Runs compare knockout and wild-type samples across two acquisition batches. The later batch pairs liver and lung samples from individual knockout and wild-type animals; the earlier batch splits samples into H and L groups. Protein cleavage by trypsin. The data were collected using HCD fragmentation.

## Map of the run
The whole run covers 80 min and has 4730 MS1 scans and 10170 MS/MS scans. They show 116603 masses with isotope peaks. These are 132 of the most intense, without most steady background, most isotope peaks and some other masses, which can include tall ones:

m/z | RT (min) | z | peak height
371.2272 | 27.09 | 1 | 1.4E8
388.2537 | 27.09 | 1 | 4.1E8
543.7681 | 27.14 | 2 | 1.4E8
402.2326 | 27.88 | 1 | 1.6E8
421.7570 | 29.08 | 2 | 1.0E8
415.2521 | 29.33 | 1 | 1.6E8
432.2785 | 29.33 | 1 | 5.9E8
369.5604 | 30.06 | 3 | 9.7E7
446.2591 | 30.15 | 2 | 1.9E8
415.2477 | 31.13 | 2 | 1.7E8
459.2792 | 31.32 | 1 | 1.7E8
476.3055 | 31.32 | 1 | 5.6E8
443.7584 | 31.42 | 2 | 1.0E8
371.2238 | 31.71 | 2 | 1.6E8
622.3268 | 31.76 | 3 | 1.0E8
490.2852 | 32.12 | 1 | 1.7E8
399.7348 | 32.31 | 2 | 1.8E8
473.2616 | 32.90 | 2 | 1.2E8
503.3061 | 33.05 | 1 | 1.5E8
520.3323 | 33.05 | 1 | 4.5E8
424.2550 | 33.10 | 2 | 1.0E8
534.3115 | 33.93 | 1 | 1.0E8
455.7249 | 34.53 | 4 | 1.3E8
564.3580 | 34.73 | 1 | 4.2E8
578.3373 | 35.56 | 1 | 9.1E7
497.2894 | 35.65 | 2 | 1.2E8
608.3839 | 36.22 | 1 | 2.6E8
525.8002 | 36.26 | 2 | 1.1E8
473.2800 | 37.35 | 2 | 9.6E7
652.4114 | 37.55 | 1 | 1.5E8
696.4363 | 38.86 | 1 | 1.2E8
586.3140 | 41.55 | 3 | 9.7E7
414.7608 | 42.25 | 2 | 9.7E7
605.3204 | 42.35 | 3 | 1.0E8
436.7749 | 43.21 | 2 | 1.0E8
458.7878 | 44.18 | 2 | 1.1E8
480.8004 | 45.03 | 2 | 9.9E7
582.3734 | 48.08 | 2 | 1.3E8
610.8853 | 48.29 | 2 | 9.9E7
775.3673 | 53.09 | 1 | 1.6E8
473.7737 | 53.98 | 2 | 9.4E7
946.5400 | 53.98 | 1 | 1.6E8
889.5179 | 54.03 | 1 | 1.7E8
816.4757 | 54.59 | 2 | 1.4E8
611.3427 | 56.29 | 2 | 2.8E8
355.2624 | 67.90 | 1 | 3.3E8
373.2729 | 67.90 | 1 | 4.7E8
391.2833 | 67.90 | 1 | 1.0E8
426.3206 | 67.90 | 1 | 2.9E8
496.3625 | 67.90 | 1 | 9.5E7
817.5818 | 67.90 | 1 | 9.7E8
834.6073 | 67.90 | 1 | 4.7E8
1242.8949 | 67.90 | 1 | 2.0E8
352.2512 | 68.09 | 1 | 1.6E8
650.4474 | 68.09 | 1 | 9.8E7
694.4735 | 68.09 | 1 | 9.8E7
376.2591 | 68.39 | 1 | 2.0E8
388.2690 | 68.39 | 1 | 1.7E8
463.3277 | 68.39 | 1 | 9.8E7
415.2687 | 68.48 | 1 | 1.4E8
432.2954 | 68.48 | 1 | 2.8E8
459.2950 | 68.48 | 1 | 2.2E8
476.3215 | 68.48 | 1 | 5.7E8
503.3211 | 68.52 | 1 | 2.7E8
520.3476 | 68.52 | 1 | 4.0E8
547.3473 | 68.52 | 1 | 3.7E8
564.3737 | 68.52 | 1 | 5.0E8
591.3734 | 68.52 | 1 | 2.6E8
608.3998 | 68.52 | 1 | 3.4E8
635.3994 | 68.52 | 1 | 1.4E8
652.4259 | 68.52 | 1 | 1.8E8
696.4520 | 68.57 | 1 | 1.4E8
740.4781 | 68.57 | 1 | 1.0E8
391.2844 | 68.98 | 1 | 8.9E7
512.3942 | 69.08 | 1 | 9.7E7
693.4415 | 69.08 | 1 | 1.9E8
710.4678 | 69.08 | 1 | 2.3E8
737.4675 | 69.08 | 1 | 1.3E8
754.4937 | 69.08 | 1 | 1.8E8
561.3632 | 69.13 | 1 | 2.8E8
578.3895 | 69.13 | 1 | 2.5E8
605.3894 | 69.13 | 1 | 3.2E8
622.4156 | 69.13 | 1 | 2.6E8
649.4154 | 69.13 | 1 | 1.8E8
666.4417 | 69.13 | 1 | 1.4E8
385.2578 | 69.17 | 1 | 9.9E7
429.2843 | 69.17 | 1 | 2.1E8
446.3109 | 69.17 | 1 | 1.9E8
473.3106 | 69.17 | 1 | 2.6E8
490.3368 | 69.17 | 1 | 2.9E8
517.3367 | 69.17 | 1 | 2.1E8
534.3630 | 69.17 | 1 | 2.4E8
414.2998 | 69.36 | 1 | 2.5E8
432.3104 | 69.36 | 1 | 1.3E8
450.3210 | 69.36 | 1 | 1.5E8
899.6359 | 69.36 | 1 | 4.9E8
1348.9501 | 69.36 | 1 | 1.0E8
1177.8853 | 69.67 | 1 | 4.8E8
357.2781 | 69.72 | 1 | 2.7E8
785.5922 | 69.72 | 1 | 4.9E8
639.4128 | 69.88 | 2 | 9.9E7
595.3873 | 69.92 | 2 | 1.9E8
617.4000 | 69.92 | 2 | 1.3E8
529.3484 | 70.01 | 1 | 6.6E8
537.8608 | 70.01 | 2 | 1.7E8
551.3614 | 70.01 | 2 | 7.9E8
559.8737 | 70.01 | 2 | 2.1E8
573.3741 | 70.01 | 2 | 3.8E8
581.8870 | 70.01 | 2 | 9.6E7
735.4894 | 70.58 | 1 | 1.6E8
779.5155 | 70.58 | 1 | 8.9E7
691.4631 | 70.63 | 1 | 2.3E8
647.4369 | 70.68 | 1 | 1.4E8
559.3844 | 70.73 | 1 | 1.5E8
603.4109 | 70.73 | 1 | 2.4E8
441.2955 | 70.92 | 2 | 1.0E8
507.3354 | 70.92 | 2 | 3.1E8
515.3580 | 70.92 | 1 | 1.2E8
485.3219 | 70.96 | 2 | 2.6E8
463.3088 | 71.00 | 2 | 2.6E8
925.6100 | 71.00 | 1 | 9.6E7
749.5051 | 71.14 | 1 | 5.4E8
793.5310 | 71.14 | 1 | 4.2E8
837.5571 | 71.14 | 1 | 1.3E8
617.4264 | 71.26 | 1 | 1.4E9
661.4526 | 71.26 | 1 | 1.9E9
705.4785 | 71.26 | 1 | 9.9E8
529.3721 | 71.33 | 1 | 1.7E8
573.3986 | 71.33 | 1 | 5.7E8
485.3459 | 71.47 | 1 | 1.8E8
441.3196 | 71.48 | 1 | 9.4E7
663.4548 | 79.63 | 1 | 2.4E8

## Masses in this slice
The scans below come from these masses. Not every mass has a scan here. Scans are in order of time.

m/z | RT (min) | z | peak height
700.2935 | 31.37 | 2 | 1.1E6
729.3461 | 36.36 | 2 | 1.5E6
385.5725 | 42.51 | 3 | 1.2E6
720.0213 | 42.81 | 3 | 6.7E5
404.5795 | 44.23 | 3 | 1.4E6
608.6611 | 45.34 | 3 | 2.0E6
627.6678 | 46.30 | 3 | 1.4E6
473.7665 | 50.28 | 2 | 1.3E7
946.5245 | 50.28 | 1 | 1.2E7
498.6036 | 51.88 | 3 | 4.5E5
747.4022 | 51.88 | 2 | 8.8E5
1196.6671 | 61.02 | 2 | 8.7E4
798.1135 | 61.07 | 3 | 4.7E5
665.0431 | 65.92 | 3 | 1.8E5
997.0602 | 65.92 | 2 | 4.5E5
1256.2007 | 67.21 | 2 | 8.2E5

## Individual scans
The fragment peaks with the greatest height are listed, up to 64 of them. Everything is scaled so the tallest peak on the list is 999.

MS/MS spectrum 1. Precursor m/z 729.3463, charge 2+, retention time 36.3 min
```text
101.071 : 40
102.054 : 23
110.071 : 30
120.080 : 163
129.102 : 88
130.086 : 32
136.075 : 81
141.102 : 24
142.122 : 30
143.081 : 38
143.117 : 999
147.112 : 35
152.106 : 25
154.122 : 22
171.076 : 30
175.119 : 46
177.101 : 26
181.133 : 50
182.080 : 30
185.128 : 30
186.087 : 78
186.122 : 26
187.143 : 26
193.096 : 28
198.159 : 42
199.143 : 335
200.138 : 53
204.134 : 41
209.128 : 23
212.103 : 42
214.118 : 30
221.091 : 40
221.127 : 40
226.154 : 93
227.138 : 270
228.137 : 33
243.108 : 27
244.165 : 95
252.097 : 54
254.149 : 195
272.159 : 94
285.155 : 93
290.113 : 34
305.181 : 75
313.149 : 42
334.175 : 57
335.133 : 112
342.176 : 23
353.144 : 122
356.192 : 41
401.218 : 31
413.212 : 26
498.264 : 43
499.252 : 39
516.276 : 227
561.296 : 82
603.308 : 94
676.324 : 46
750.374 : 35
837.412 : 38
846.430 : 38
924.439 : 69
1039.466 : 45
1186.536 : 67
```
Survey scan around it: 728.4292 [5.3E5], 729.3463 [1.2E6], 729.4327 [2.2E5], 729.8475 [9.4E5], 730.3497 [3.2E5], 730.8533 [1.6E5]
Marked peaks: 147.112 -> y(1)+; 204.134 -> y(2)+; 305.181 -> y(3)+; 516.276 -> y(5)+; 603.308 -> y(6)+; 750.374 -> y(7)+; 837.412 -> y(8)+; 924.439 -> y(9)+; 1186.536 -> y(11)+; 272.159 -> b(2)+; 1039.466 -> b(9)+; 129.102 -> y(1)-H2O+; 130.086 -> y(1)-NH3+; 186.122 -> y(2)-H2O+; 498.264 -> y(5)-H2O+; 499.252 -> y(5)-NH3+; 254.149 -> b(2)-H2O+; 401.218 -> b(3)-H2O+; 143.117 -> a(1)+; 244.165 -> a(2)+; 212.103 -> int. PN; 313.149 -> int. PNT; 120.080 -> immonium F
Leading candidate: [Carbamidomethyl]-LTFDSSFSPNTGK, fair

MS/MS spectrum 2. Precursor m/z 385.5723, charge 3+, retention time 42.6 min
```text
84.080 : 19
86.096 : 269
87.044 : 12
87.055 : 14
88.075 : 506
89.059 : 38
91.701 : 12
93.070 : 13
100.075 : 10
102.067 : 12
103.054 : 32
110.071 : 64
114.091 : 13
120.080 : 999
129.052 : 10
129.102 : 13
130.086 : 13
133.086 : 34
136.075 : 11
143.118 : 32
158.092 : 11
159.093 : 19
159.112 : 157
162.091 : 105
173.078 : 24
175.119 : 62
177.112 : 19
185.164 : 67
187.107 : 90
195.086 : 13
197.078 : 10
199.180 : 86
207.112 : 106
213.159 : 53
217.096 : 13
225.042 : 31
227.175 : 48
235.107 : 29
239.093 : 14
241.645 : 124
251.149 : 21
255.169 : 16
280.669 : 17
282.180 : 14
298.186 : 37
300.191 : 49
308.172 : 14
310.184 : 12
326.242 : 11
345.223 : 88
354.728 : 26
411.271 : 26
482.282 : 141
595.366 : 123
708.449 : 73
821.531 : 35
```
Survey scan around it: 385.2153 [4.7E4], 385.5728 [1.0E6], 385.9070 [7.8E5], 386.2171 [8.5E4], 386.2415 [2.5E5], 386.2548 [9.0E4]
Marked peaks: 175.119 -> y(1)+; 345.223 -> y(3)+; 482.282 -> y(4)+; 241.645 -> y(4)++; 595.366 -> y(5)+; 298.186 -> y(5)++; 708.449 -> y(6)+; 354.728 -> y(6)++; 821.531 -> y(7)+; 411.271 -> y(7)++; 235.107 -> b(2)+; 158.092 -> y(1)-NH3+; 217.096 -> b(2)-H2O+; 207.112 -> a(2)+; 159.112 -> int. SV-CO; 185.164 -> int. VL-CO; 187.107 -> int. SV; 195.086 -> int. HG; 199.180 -> int. LL-CO; 213.159 -> int. VL; 227.175 -> int. LL; 251.149 -> int. LH; 282.180 -> int. SVL-H2O; 300.191 -> int. SVL; 308.172 -> int. LHG; 326.242 -> int. VLL; 86.096 -> immonium L/I; 110.071 -> immonium H; 120.080 -> immonium F
Leading candidate: FSVLLLHGIR, firm

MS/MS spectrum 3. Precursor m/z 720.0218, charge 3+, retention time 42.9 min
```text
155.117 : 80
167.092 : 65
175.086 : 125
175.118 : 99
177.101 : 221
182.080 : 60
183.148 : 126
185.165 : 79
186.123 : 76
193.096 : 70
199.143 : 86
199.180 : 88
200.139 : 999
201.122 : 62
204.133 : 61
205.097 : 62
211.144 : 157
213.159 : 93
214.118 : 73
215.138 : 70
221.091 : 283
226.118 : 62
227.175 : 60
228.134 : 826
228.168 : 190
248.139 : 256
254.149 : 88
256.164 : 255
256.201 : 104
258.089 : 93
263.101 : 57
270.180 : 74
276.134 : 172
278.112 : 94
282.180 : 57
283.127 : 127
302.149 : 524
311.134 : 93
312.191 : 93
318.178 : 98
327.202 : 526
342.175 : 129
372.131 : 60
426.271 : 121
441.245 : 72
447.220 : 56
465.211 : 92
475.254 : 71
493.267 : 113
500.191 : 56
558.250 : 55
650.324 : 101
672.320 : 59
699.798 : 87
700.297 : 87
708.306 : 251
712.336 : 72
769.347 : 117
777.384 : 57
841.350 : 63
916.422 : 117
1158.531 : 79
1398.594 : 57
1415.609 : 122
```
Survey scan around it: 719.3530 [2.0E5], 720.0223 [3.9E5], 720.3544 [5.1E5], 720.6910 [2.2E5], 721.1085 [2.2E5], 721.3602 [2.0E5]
Marked peaks: 204.133 -> y(2)+; 318.178 -> y(3)+; 447.220 -> y(4)+; 712.336 -> y(6)+; 769.347 -> y(7)+; 916.422 -> y(8)+; 1158.531 -> y(10)+; 1415.609 -> y(12)+; 708.306 -> y(12)++; 228.134 -> b(2)+; 327.202 -> b(3)+; 426.271 -> b(4)+; 186.123 -> y(2)-H2O+; 558.250 -> y(5)-NH3+; 1398.594 -> y(12)-NH3+; 699.798 -> y(12)-NH3++; 200.139 -> a(2)+; 177.101 -> int. GF-CO; 185.165 -> int. LV-CO; 199.143 -> int. VV; 205.097 -> int. GF; 213.159 -> int. LV; 248.139 -> int. QF-CO; 258.089 -> int. PC[Carbamidomethyl]; 270.180 -> int. VLG; 276.134 -> int. QF; 302.149 -> int. GFP; 372.131 -> int. PC[Carbamidomethyl]N; 500.191 -> int. PC[Carbamidomethyl]NQ; 700.297 -> y(12)-NH3++ isotope
Leading candidate: [Carbamidomethyl]-GLVVLGFPC[Carbamidomethyl]NQFGHQENGK, fair

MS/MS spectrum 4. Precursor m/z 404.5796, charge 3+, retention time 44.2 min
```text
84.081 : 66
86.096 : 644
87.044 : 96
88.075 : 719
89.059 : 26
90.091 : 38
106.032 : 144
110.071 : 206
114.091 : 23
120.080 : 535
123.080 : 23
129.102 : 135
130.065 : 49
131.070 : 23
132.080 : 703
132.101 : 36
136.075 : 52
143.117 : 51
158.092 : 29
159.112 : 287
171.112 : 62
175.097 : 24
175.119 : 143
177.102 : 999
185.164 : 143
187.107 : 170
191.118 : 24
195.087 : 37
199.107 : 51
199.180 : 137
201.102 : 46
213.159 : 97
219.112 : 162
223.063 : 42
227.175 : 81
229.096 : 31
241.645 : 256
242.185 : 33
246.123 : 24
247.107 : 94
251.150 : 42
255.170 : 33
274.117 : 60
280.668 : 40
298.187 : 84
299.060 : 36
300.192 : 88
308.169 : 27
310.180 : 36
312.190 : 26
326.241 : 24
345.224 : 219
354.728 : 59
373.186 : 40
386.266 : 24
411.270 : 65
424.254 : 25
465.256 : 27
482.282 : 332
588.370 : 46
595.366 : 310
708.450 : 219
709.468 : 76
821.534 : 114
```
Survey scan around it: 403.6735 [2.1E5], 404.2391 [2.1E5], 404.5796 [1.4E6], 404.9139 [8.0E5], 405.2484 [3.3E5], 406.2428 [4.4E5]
Compared with scan 2, the neutral mass is about 57.02 Da heavier. Shared peaks include that scan's y(4)+, y(4)++, y(5)+, y(5)++, y(6)+, y(6)++, y(7)+ and y(7)++.
Marked peaks: 175.119 -> y(1)+; 345.224 -> y(3)+; 482.282 -> y(4)+; 241.645 -> y(4)++; 595.366 -> y(5)+; 298.187 -> y(5)++; 708.450 -> y(6)+; 354.728 -> y(6)++; 821.534 -> y(7)+; 411.270 -> y(7)++; 158.092 -> y(1)-NH3+; 465.256 -> y(4)-NH3+; 274.117 -> b(2)-H2O+; 373.186 -> b(3)-H2O+; 177.102 -> a(1)+; 143.117 -> int. GI-CO; 159.112 -> int. SV-CO; 171.112 -> int. GI; 185.164 -> int. VL-CO; 187.107 -> int. SV; 195.087 -> int. HG; 199.180 -> int. LL-CO; 213.159 -> int. VL; 227.175 -> int. LL; 251.150 -> int. LH; 300.192 -> int. SVL; 308.169 -> int. LHG; 326.241 -> int. VLL; 86.096 -> immonium L/I; 110.071 -> immonium H; 120.080 -> immonium F
Leading candidate: [Carbamidomethyl]-FSVLLLHGIR, fair

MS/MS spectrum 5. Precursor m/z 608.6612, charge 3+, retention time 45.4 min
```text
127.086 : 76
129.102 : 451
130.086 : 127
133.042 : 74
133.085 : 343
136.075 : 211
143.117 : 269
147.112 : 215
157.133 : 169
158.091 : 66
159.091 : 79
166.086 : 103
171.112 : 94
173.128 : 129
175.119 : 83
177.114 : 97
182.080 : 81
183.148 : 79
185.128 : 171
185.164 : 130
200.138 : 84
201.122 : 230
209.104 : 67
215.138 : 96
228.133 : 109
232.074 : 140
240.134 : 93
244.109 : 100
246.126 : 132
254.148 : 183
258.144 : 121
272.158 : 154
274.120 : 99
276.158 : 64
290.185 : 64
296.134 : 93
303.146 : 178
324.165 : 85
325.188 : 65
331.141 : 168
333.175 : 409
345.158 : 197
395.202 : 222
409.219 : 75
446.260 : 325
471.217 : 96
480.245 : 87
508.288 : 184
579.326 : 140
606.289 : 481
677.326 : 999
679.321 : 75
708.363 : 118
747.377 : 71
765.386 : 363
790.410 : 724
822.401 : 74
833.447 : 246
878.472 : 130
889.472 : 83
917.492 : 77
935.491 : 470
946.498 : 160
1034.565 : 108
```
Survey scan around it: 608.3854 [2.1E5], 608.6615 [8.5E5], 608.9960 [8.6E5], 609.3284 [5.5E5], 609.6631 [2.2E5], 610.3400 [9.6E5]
Marked peaks: 147.112 -> y(1)+; 276.158 -> y(2)+; 333.175 -> y(3)+; 446.260 -> y(4)+; 606.289 -> y(5)+; 677.326 -> y(6)+; 790.410 -> y(7)+; 889.472 -> y(8)+; 946.498 -> y(9)+; 324.165 -> b(3)+; 395.202 -> b(4)+; 508.288 -> b(5)+; 579.326 -> b(6)+; 708.363 -> b(7)+; 765.386 -> b(8)+; 878.472 -> b(9)+; 935.491 -> b(10)+; 1034.565 -> b(11)+; 129.102 -> y(1)-H2O+; 130.086 -> y(1)-NH3+; 258.144 -> y(2)-H2O+; 747.377 -> b(8)-H2O+; 143.117 -> int. GL-CO; 157.133 -> int. AL-CO; 171.112 -> int. GL; 185.128 -> int. AL; 209.104 -> int. HA; 228.133 -> int. GLG; 232.074 -> int. AC[Carbamidomethyl]; 246.126 -> int. C[Carbamidomethyl]I-CO; 274.120 -> int. C[Carbamidomethyl]I; 296.134 -> int. SHA; 331.141 -> int. C[Carbamidomethyl]IG; 345.158 -> int. IAC[Carbamidomethyl]; 409.219 -> int. SHAL; 133.042 -> immonium C(cam)
Leading candidate: VSHALAEGLGVIAC[Carbamidomethyl]IGEK, firm

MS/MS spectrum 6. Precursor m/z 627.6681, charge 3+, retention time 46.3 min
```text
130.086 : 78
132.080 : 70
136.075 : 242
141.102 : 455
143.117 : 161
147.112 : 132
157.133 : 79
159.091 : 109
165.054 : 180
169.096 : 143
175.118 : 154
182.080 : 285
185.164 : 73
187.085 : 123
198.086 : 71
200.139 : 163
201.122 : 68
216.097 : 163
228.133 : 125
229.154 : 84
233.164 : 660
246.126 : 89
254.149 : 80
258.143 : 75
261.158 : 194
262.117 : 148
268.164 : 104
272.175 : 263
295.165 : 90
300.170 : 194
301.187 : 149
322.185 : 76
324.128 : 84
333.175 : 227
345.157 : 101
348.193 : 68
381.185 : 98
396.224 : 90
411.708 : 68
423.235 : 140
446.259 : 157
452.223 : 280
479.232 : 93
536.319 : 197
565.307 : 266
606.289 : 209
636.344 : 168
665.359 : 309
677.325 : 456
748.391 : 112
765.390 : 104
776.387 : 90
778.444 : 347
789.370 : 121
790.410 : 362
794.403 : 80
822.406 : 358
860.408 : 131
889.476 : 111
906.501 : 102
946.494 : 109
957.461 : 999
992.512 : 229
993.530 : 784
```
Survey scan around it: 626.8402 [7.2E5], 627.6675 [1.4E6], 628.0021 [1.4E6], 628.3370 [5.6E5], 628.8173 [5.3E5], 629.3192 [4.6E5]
Marked peaks: 147.112 -> y(1)+; 333.175 -> y(3)+; 446.259 -> y(4)+; 606.289 -> y(5)+; 677.325 -> y(6)+; 790.410 -> y(7)+; 889.476 -> y(8)+; 946.494 -> y(9)+; 381.185 -> b(3)+; 452.223 -> b(4)+; 565.307 -> b(5)+; 636.344 -> b(6)+; 765.390 -> b(7)+; 822.406 -> b(8)+; 411.708 -> b(8)++; 992.512 -> b(10)+; 130.086 -> y(1)-NH3+; 258.143 -> y(2)-H2O+; 169.096 -> b(2)-H2O+; 228.133 -> int. GLG; 345.157 -> int. IAC[Carbamidomethyl]
Leading candidate: VSH[Carbamidomethyl]ALAEGLGVIAC[Carbamidomethyl]IGEK, tentative / [Carbamidomethyl]-VSHALAEGLGVIAC[Carbamidomethyl]IGEK, speculative
Localization is not certain.

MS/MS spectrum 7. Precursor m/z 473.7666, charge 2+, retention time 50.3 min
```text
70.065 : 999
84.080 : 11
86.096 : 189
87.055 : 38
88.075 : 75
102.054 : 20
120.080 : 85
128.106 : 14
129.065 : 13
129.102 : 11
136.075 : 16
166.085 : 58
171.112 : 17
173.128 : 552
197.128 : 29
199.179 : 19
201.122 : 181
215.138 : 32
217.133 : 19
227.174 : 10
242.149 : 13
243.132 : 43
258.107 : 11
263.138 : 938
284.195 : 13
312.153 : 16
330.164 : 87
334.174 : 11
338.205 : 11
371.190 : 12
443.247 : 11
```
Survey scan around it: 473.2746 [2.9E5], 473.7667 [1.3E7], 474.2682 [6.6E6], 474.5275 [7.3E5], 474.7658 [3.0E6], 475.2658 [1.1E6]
Marked peaks: 166.085 -> y(1)+; 263.138 -> y(2)+; 334.174 -> y(3)+; 201.122 -> b(2)+; 330.164 -> b(3)+; 443.247 -> b(4)+; 312.153 -> b(3)-H2O+; 173.128 -> a(2)+; 129.065 -> int. GA; 171.112 -> int. IG; 199.179 -> int. II-CO; 215.138 -> int. LE-CO; 227.174 -> int. II; 242.149 -> int. IGA; 243.132 -> int. LE; 284.195 -> int. IIG; 70.065 -> immonium P; 86.096 -> immonium L/I; 102.054 -> immonium E; 120.080 -> immonium F
Leading candidate: SLEIIGAPF, firm

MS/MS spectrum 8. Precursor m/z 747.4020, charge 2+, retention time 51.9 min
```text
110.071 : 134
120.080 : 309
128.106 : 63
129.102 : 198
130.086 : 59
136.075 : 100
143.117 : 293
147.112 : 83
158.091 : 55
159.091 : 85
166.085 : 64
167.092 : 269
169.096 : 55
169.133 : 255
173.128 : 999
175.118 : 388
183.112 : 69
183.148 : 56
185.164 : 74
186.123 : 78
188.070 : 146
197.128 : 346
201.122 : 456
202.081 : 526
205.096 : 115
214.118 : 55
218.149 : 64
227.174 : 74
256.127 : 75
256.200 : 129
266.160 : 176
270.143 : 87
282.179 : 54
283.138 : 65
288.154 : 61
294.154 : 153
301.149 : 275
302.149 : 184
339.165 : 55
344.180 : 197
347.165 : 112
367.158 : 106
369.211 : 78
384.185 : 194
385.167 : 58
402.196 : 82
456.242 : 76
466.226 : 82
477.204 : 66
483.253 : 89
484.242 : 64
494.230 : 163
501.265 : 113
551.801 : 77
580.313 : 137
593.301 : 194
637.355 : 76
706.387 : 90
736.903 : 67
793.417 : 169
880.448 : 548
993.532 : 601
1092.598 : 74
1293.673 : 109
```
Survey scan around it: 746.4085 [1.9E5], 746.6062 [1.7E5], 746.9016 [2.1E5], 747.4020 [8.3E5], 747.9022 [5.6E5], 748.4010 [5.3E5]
Marked peaks: 175.118 -> y(1)+; 347.165 -> y(3)+; 494.230 -> y(4)+; 593.301 -> y(5)+; 706.387 -> y(6)+; 793.417 -> y(7)+; 880.448 -> y(8)+; 993.532 -> y(9)+; 1092.598 -> y(10)+; 1293.673 -> y(12)+; 201.122 -> b(2)+; 288.154 -> b(3)+; 402.196 -> b(4)+; 501.265 -> b(5)+; 158.091 -> y(1)-NH3+; 477.204 -> y(4)-NH3+; 183.112 -> b(2)-H2O+; 270.143 -> b(3)-H2O+; 384.185 -> b(4)-H2O+; 385.167 -> b(4)-NH3+; 483.253 -> b(5)-H2O+; 484.242 -> b(5)-NH3+; 173.128 -> a(2)+; 186.123 -> int. NV-CO; 202.081 -> int. SN; 205.096 -> int. FG; 214.118 -> int. NV; 283.138 -> int. VSN-H2O; 301.149 -> int. VSN; 120.080 -> immonium F
Leading candidate: TVSNVISSIVFGDR, firm

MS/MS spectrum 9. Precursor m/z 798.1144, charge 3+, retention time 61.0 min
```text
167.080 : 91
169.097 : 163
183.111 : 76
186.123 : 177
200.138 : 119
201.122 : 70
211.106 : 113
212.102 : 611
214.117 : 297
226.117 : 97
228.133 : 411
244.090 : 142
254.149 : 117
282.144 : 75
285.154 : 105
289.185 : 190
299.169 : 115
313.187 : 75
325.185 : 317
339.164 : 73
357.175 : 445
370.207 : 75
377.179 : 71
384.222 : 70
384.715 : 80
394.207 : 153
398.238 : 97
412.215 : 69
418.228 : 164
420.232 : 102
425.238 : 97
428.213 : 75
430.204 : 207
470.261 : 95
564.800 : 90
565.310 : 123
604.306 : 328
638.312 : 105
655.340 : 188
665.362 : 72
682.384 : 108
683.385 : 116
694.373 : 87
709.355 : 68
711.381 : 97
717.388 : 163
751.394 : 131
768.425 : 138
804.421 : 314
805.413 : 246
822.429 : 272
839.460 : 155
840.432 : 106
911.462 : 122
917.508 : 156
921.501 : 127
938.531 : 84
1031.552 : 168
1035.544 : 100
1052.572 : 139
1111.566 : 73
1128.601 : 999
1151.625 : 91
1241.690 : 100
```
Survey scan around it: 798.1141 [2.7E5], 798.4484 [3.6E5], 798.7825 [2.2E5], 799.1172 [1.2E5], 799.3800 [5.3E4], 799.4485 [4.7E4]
Marked peaks: 289.185 -> y(3)+; 418.228 -> y(4)+; 604.306 -> y(5)+; 717.388 -> y(6)+; 804.421 -> y(7)+; 917.508 -> y(8)+; 1031.552 -> y(9)+; 1128.601 -> y(10)+; 564.800 -> y(10)++; 1241.690 -> y(11)+; 228.133 -> b(2)+; 357.175 -> b(3)+; 470.261 -> b(4)+; 655.340 -> b(6)+; 768.425 -> b(7)+; 839.460 -> b(8)+; 938.531 -> b(9)+; 1052.572 -> b(10)+; 1151.625 -> b(11)+; 201.122 -> y(2)-NH3+; 394.207 -> y(7)-NH3++; 1111.566 -> y(10)-NH3+; 211.106 -> b(2)-NH3+; 339.164 -> b(3)-H2O+; 638.312 -> b(6)-NH3+; 751.394 -> b(7)-NH3+; 822.429 -> b(8)-NH3+; 921.501 -> b(9)-NH3+; 1035.544 -> b(10)-NH3+; 200.138 -> a(2)+; 186.123 -> int. VN-CO; 212.102 -> int. PN; 214.117 -> int. VN; 244.090 -> int. NE; 285.154 -> int. AVN; 299.169 -> int. IAN; 313.187 -> int. VNV; 325.185 -> int. IPN; 370.207 -> int. ANLA; 384.222 -> int. AVNV; 398.238 -> int. NLAV; 412.215 -> int. PNLS; 428.213 -> int. NEIA; 711.381 -> int. PNLSLW
Leading candidate: LNEIANLAVNVIPNLSLWEAAK, firm

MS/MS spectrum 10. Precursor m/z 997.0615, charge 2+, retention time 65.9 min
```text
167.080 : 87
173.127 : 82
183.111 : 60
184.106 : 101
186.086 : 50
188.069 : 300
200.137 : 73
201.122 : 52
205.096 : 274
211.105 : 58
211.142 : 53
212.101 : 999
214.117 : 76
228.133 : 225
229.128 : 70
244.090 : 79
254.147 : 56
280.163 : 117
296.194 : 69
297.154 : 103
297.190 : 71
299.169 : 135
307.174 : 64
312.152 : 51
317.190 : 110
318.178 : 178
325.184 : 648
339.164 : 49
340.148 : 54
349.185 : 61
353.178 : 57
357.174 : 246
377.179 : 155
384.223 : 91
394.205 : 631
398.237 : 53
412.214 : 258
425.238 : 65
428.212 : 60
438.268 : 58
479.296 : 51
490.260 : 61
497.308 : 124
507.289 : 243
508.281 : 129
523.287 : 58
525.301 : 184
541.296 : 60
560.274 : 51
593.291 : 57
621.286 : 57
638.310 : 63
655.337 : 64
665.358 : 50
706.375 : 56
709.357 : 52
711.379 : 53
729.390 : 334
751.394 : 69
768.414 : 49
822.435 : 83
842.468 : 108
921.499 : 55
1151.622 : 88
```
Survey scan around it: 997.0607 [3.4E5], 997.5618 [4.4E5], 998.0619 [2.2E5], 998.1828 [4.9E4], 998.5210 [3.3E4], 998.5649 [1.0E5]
Relative to scan 9, the neutral mass is about 399.21 Da lighter. The peaks in common include that scan's b(2)+, b(3)+, b(6)+, b(7)+ and b(11)+. Shifted by that mass: that scan's y(5)+ to 205.096 (y(1)+ here), y(6)+ to 318.178 (y(2)+ here), y(10)+ to 729.390 (y(6)+ here), y(11)+ to 842.468 (y(7)+ here).
Marked peaks: 205.096 -> y(1)+; 318.178 -> y(2)+; 729.390 -> y(6)+; 842.468 -> y(7)+; 228.133 -> b(2)+; 357.174 -> b(3)+; 541.296 -> b(5)+; 655.337 -> b(6)+; 768.414 -> b(7)+; 1151.622 -> b(11)+; 711.379 -> y(6)-H2O+; 211.105 -> b(2)-NH3+; 339.164 -> b(3)-H2O+; 340.148 -> b(3)-NH3+; 523.287 -> b(5)-H2O+; 638.310 -> b(6)-NH3+; 751.394 -> b(7)-NH3+; 822.435 -> b(8)-NH3+; 921.499 -> b(9)-NH3+; 200.137 -> a(2)+; 299.169 -> int. IAN; 325.184 -> int. IPN; 384.223 -> int. AVNV; 398.237 -> int. NLAV; 412.214 -> int. PNLS; 428.212 -> int. NEIA; 438.268 -> int. IPNL; 525.301 -> int. PNLSL
Leading candidate: LNEIANLAVNVIPNLSLW, firm

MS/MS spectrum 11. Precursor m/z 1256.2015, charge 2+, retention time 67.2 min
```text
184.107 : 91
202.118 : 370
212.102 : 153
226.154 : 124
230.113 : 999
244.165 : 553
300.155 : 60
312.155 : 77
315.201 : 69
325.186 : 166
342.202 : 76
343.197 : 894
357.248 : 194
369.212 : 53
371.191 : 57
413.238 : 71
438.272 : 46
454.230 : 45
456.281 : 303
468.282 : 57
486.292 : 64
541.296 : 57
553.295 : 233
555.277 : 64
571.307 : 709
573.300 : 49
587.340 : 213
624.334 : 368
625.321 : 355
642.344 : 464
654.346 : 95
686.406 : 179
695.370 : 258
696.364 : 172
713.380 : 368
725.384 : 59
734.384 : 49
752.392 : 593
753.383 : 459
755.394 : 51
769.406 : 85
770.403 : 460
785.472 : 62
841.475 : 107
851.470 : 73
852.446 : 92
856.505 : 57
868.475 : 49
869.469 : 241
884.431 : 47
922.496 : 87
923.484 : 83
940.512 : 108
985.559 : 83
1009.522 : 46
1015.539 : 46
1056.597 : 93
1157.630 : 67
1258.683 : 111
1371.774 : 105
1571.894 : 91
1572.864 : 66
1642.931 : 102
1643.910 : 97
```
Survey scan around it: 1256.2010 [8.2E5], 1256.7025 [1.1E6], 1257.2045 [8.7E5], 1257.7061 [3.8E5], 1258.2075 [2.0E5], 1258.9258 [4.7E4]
Marked peaks: 244.165 -> y(2)+; 357.248 -> y(3)+; 486.292 -> y(4)+; 587.340 -> y(5)+; 686.406 -> y(6)+; 785.472 -> y(7)+; 856.505 -> y(8)+; 985.559 -> y(9)+; 1056.597 -> y(10)+; 1157.630 -> y(11)+; 1258.683 -> y(12)+; 1371.774 -> y(13)+; 1571.894 -> y(15)+; 1642.931 -> y(16)+; 230.113 -> b(2)+; 343.197 -> b(3)+; 456.281 -> b(4)+; 571.307 -> b(5)+; 642.344 -> b(6)+; 713.380 -> b(7)+; 770.403 -> b(8)+; 869.469 -> b(9)+; 940.512 -> b(10)+; 226.154 -> y(2)-H2O+; 468.282 -> y(4)-H2O+; 212.102 -> b(2)-H2O+; 325.186 -> b(3)-H2O+; 438.272 -> b(4)-H2O+; 553.295 -> b(5)-H2O+; 624.334 -> b(6)-H2O+; 695.370 -> b(7)-H2O+; 752.392 -> b(8)-H2O+; 851.470 -> b(9)-H2O+; 922.496 -> b(10)-H2O+; 1009.522 -> b(11)-H2O+; 202.118 -> a(2)+; 315.201 -> a(3)+; 841.475 -> a(9)+; 300.155 -> int. LDA; 342.202 -> int. LLD; 371.191 -> int. LDAA; 413.238 -> int. ALLD
Leading candidate: [Carbamidomethyl]-TALLDAAGVASLLTTAEAVVTEIPK, fair

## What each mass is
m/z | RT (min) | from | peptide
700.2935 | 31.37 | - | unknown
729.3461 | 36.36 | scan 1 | [Carbamidomethyl]-LTFDSSFSPNTGK (uncertain)
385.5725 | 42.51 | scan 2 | FSVLLLHGIR
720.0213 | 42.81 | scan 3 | [Carbamidomethyl]-GLVVLGFPC[Carbamidomethyl]NQFGHQENGK (uncertain)
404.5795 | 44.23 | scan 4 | [Carbamidomethyl]-FSVLLLHGIR (uncertain)
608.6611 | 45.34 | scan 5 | VSHALAEGLGVIAC[Carbamidomethyl]IGEK
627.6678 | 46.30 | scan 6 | VSH[Carbamidomethyl]ALAEGLGVIAC[Carbamidomethyl]IGEK (only a guess)
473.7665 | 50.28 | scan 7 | SLEIIGAPF
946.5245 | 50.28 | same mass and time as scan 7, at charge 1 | SLEIIGAPF
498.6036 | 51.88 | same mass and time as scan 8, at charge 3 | TVSNVISSIVFGDR
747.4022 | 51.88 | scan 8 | TVSNVISSIVFGDR
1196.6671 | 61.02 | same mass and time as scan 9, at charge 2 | LNEIANLAVNVIPNLSLWEAAK
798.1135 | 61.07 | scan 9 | LNEIANLAVNVIPNLSLWEAAK
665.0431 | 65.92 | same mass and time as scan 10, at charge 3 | LNEIANLAVNVIPNLSLW
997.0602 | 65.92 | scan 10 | LNEIANLAVNVIPNLSLW
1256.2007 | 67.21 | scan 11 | [Carbamidomethyl]-TALLDAAGVASLLTTAEAVVTEIPK (uncertain)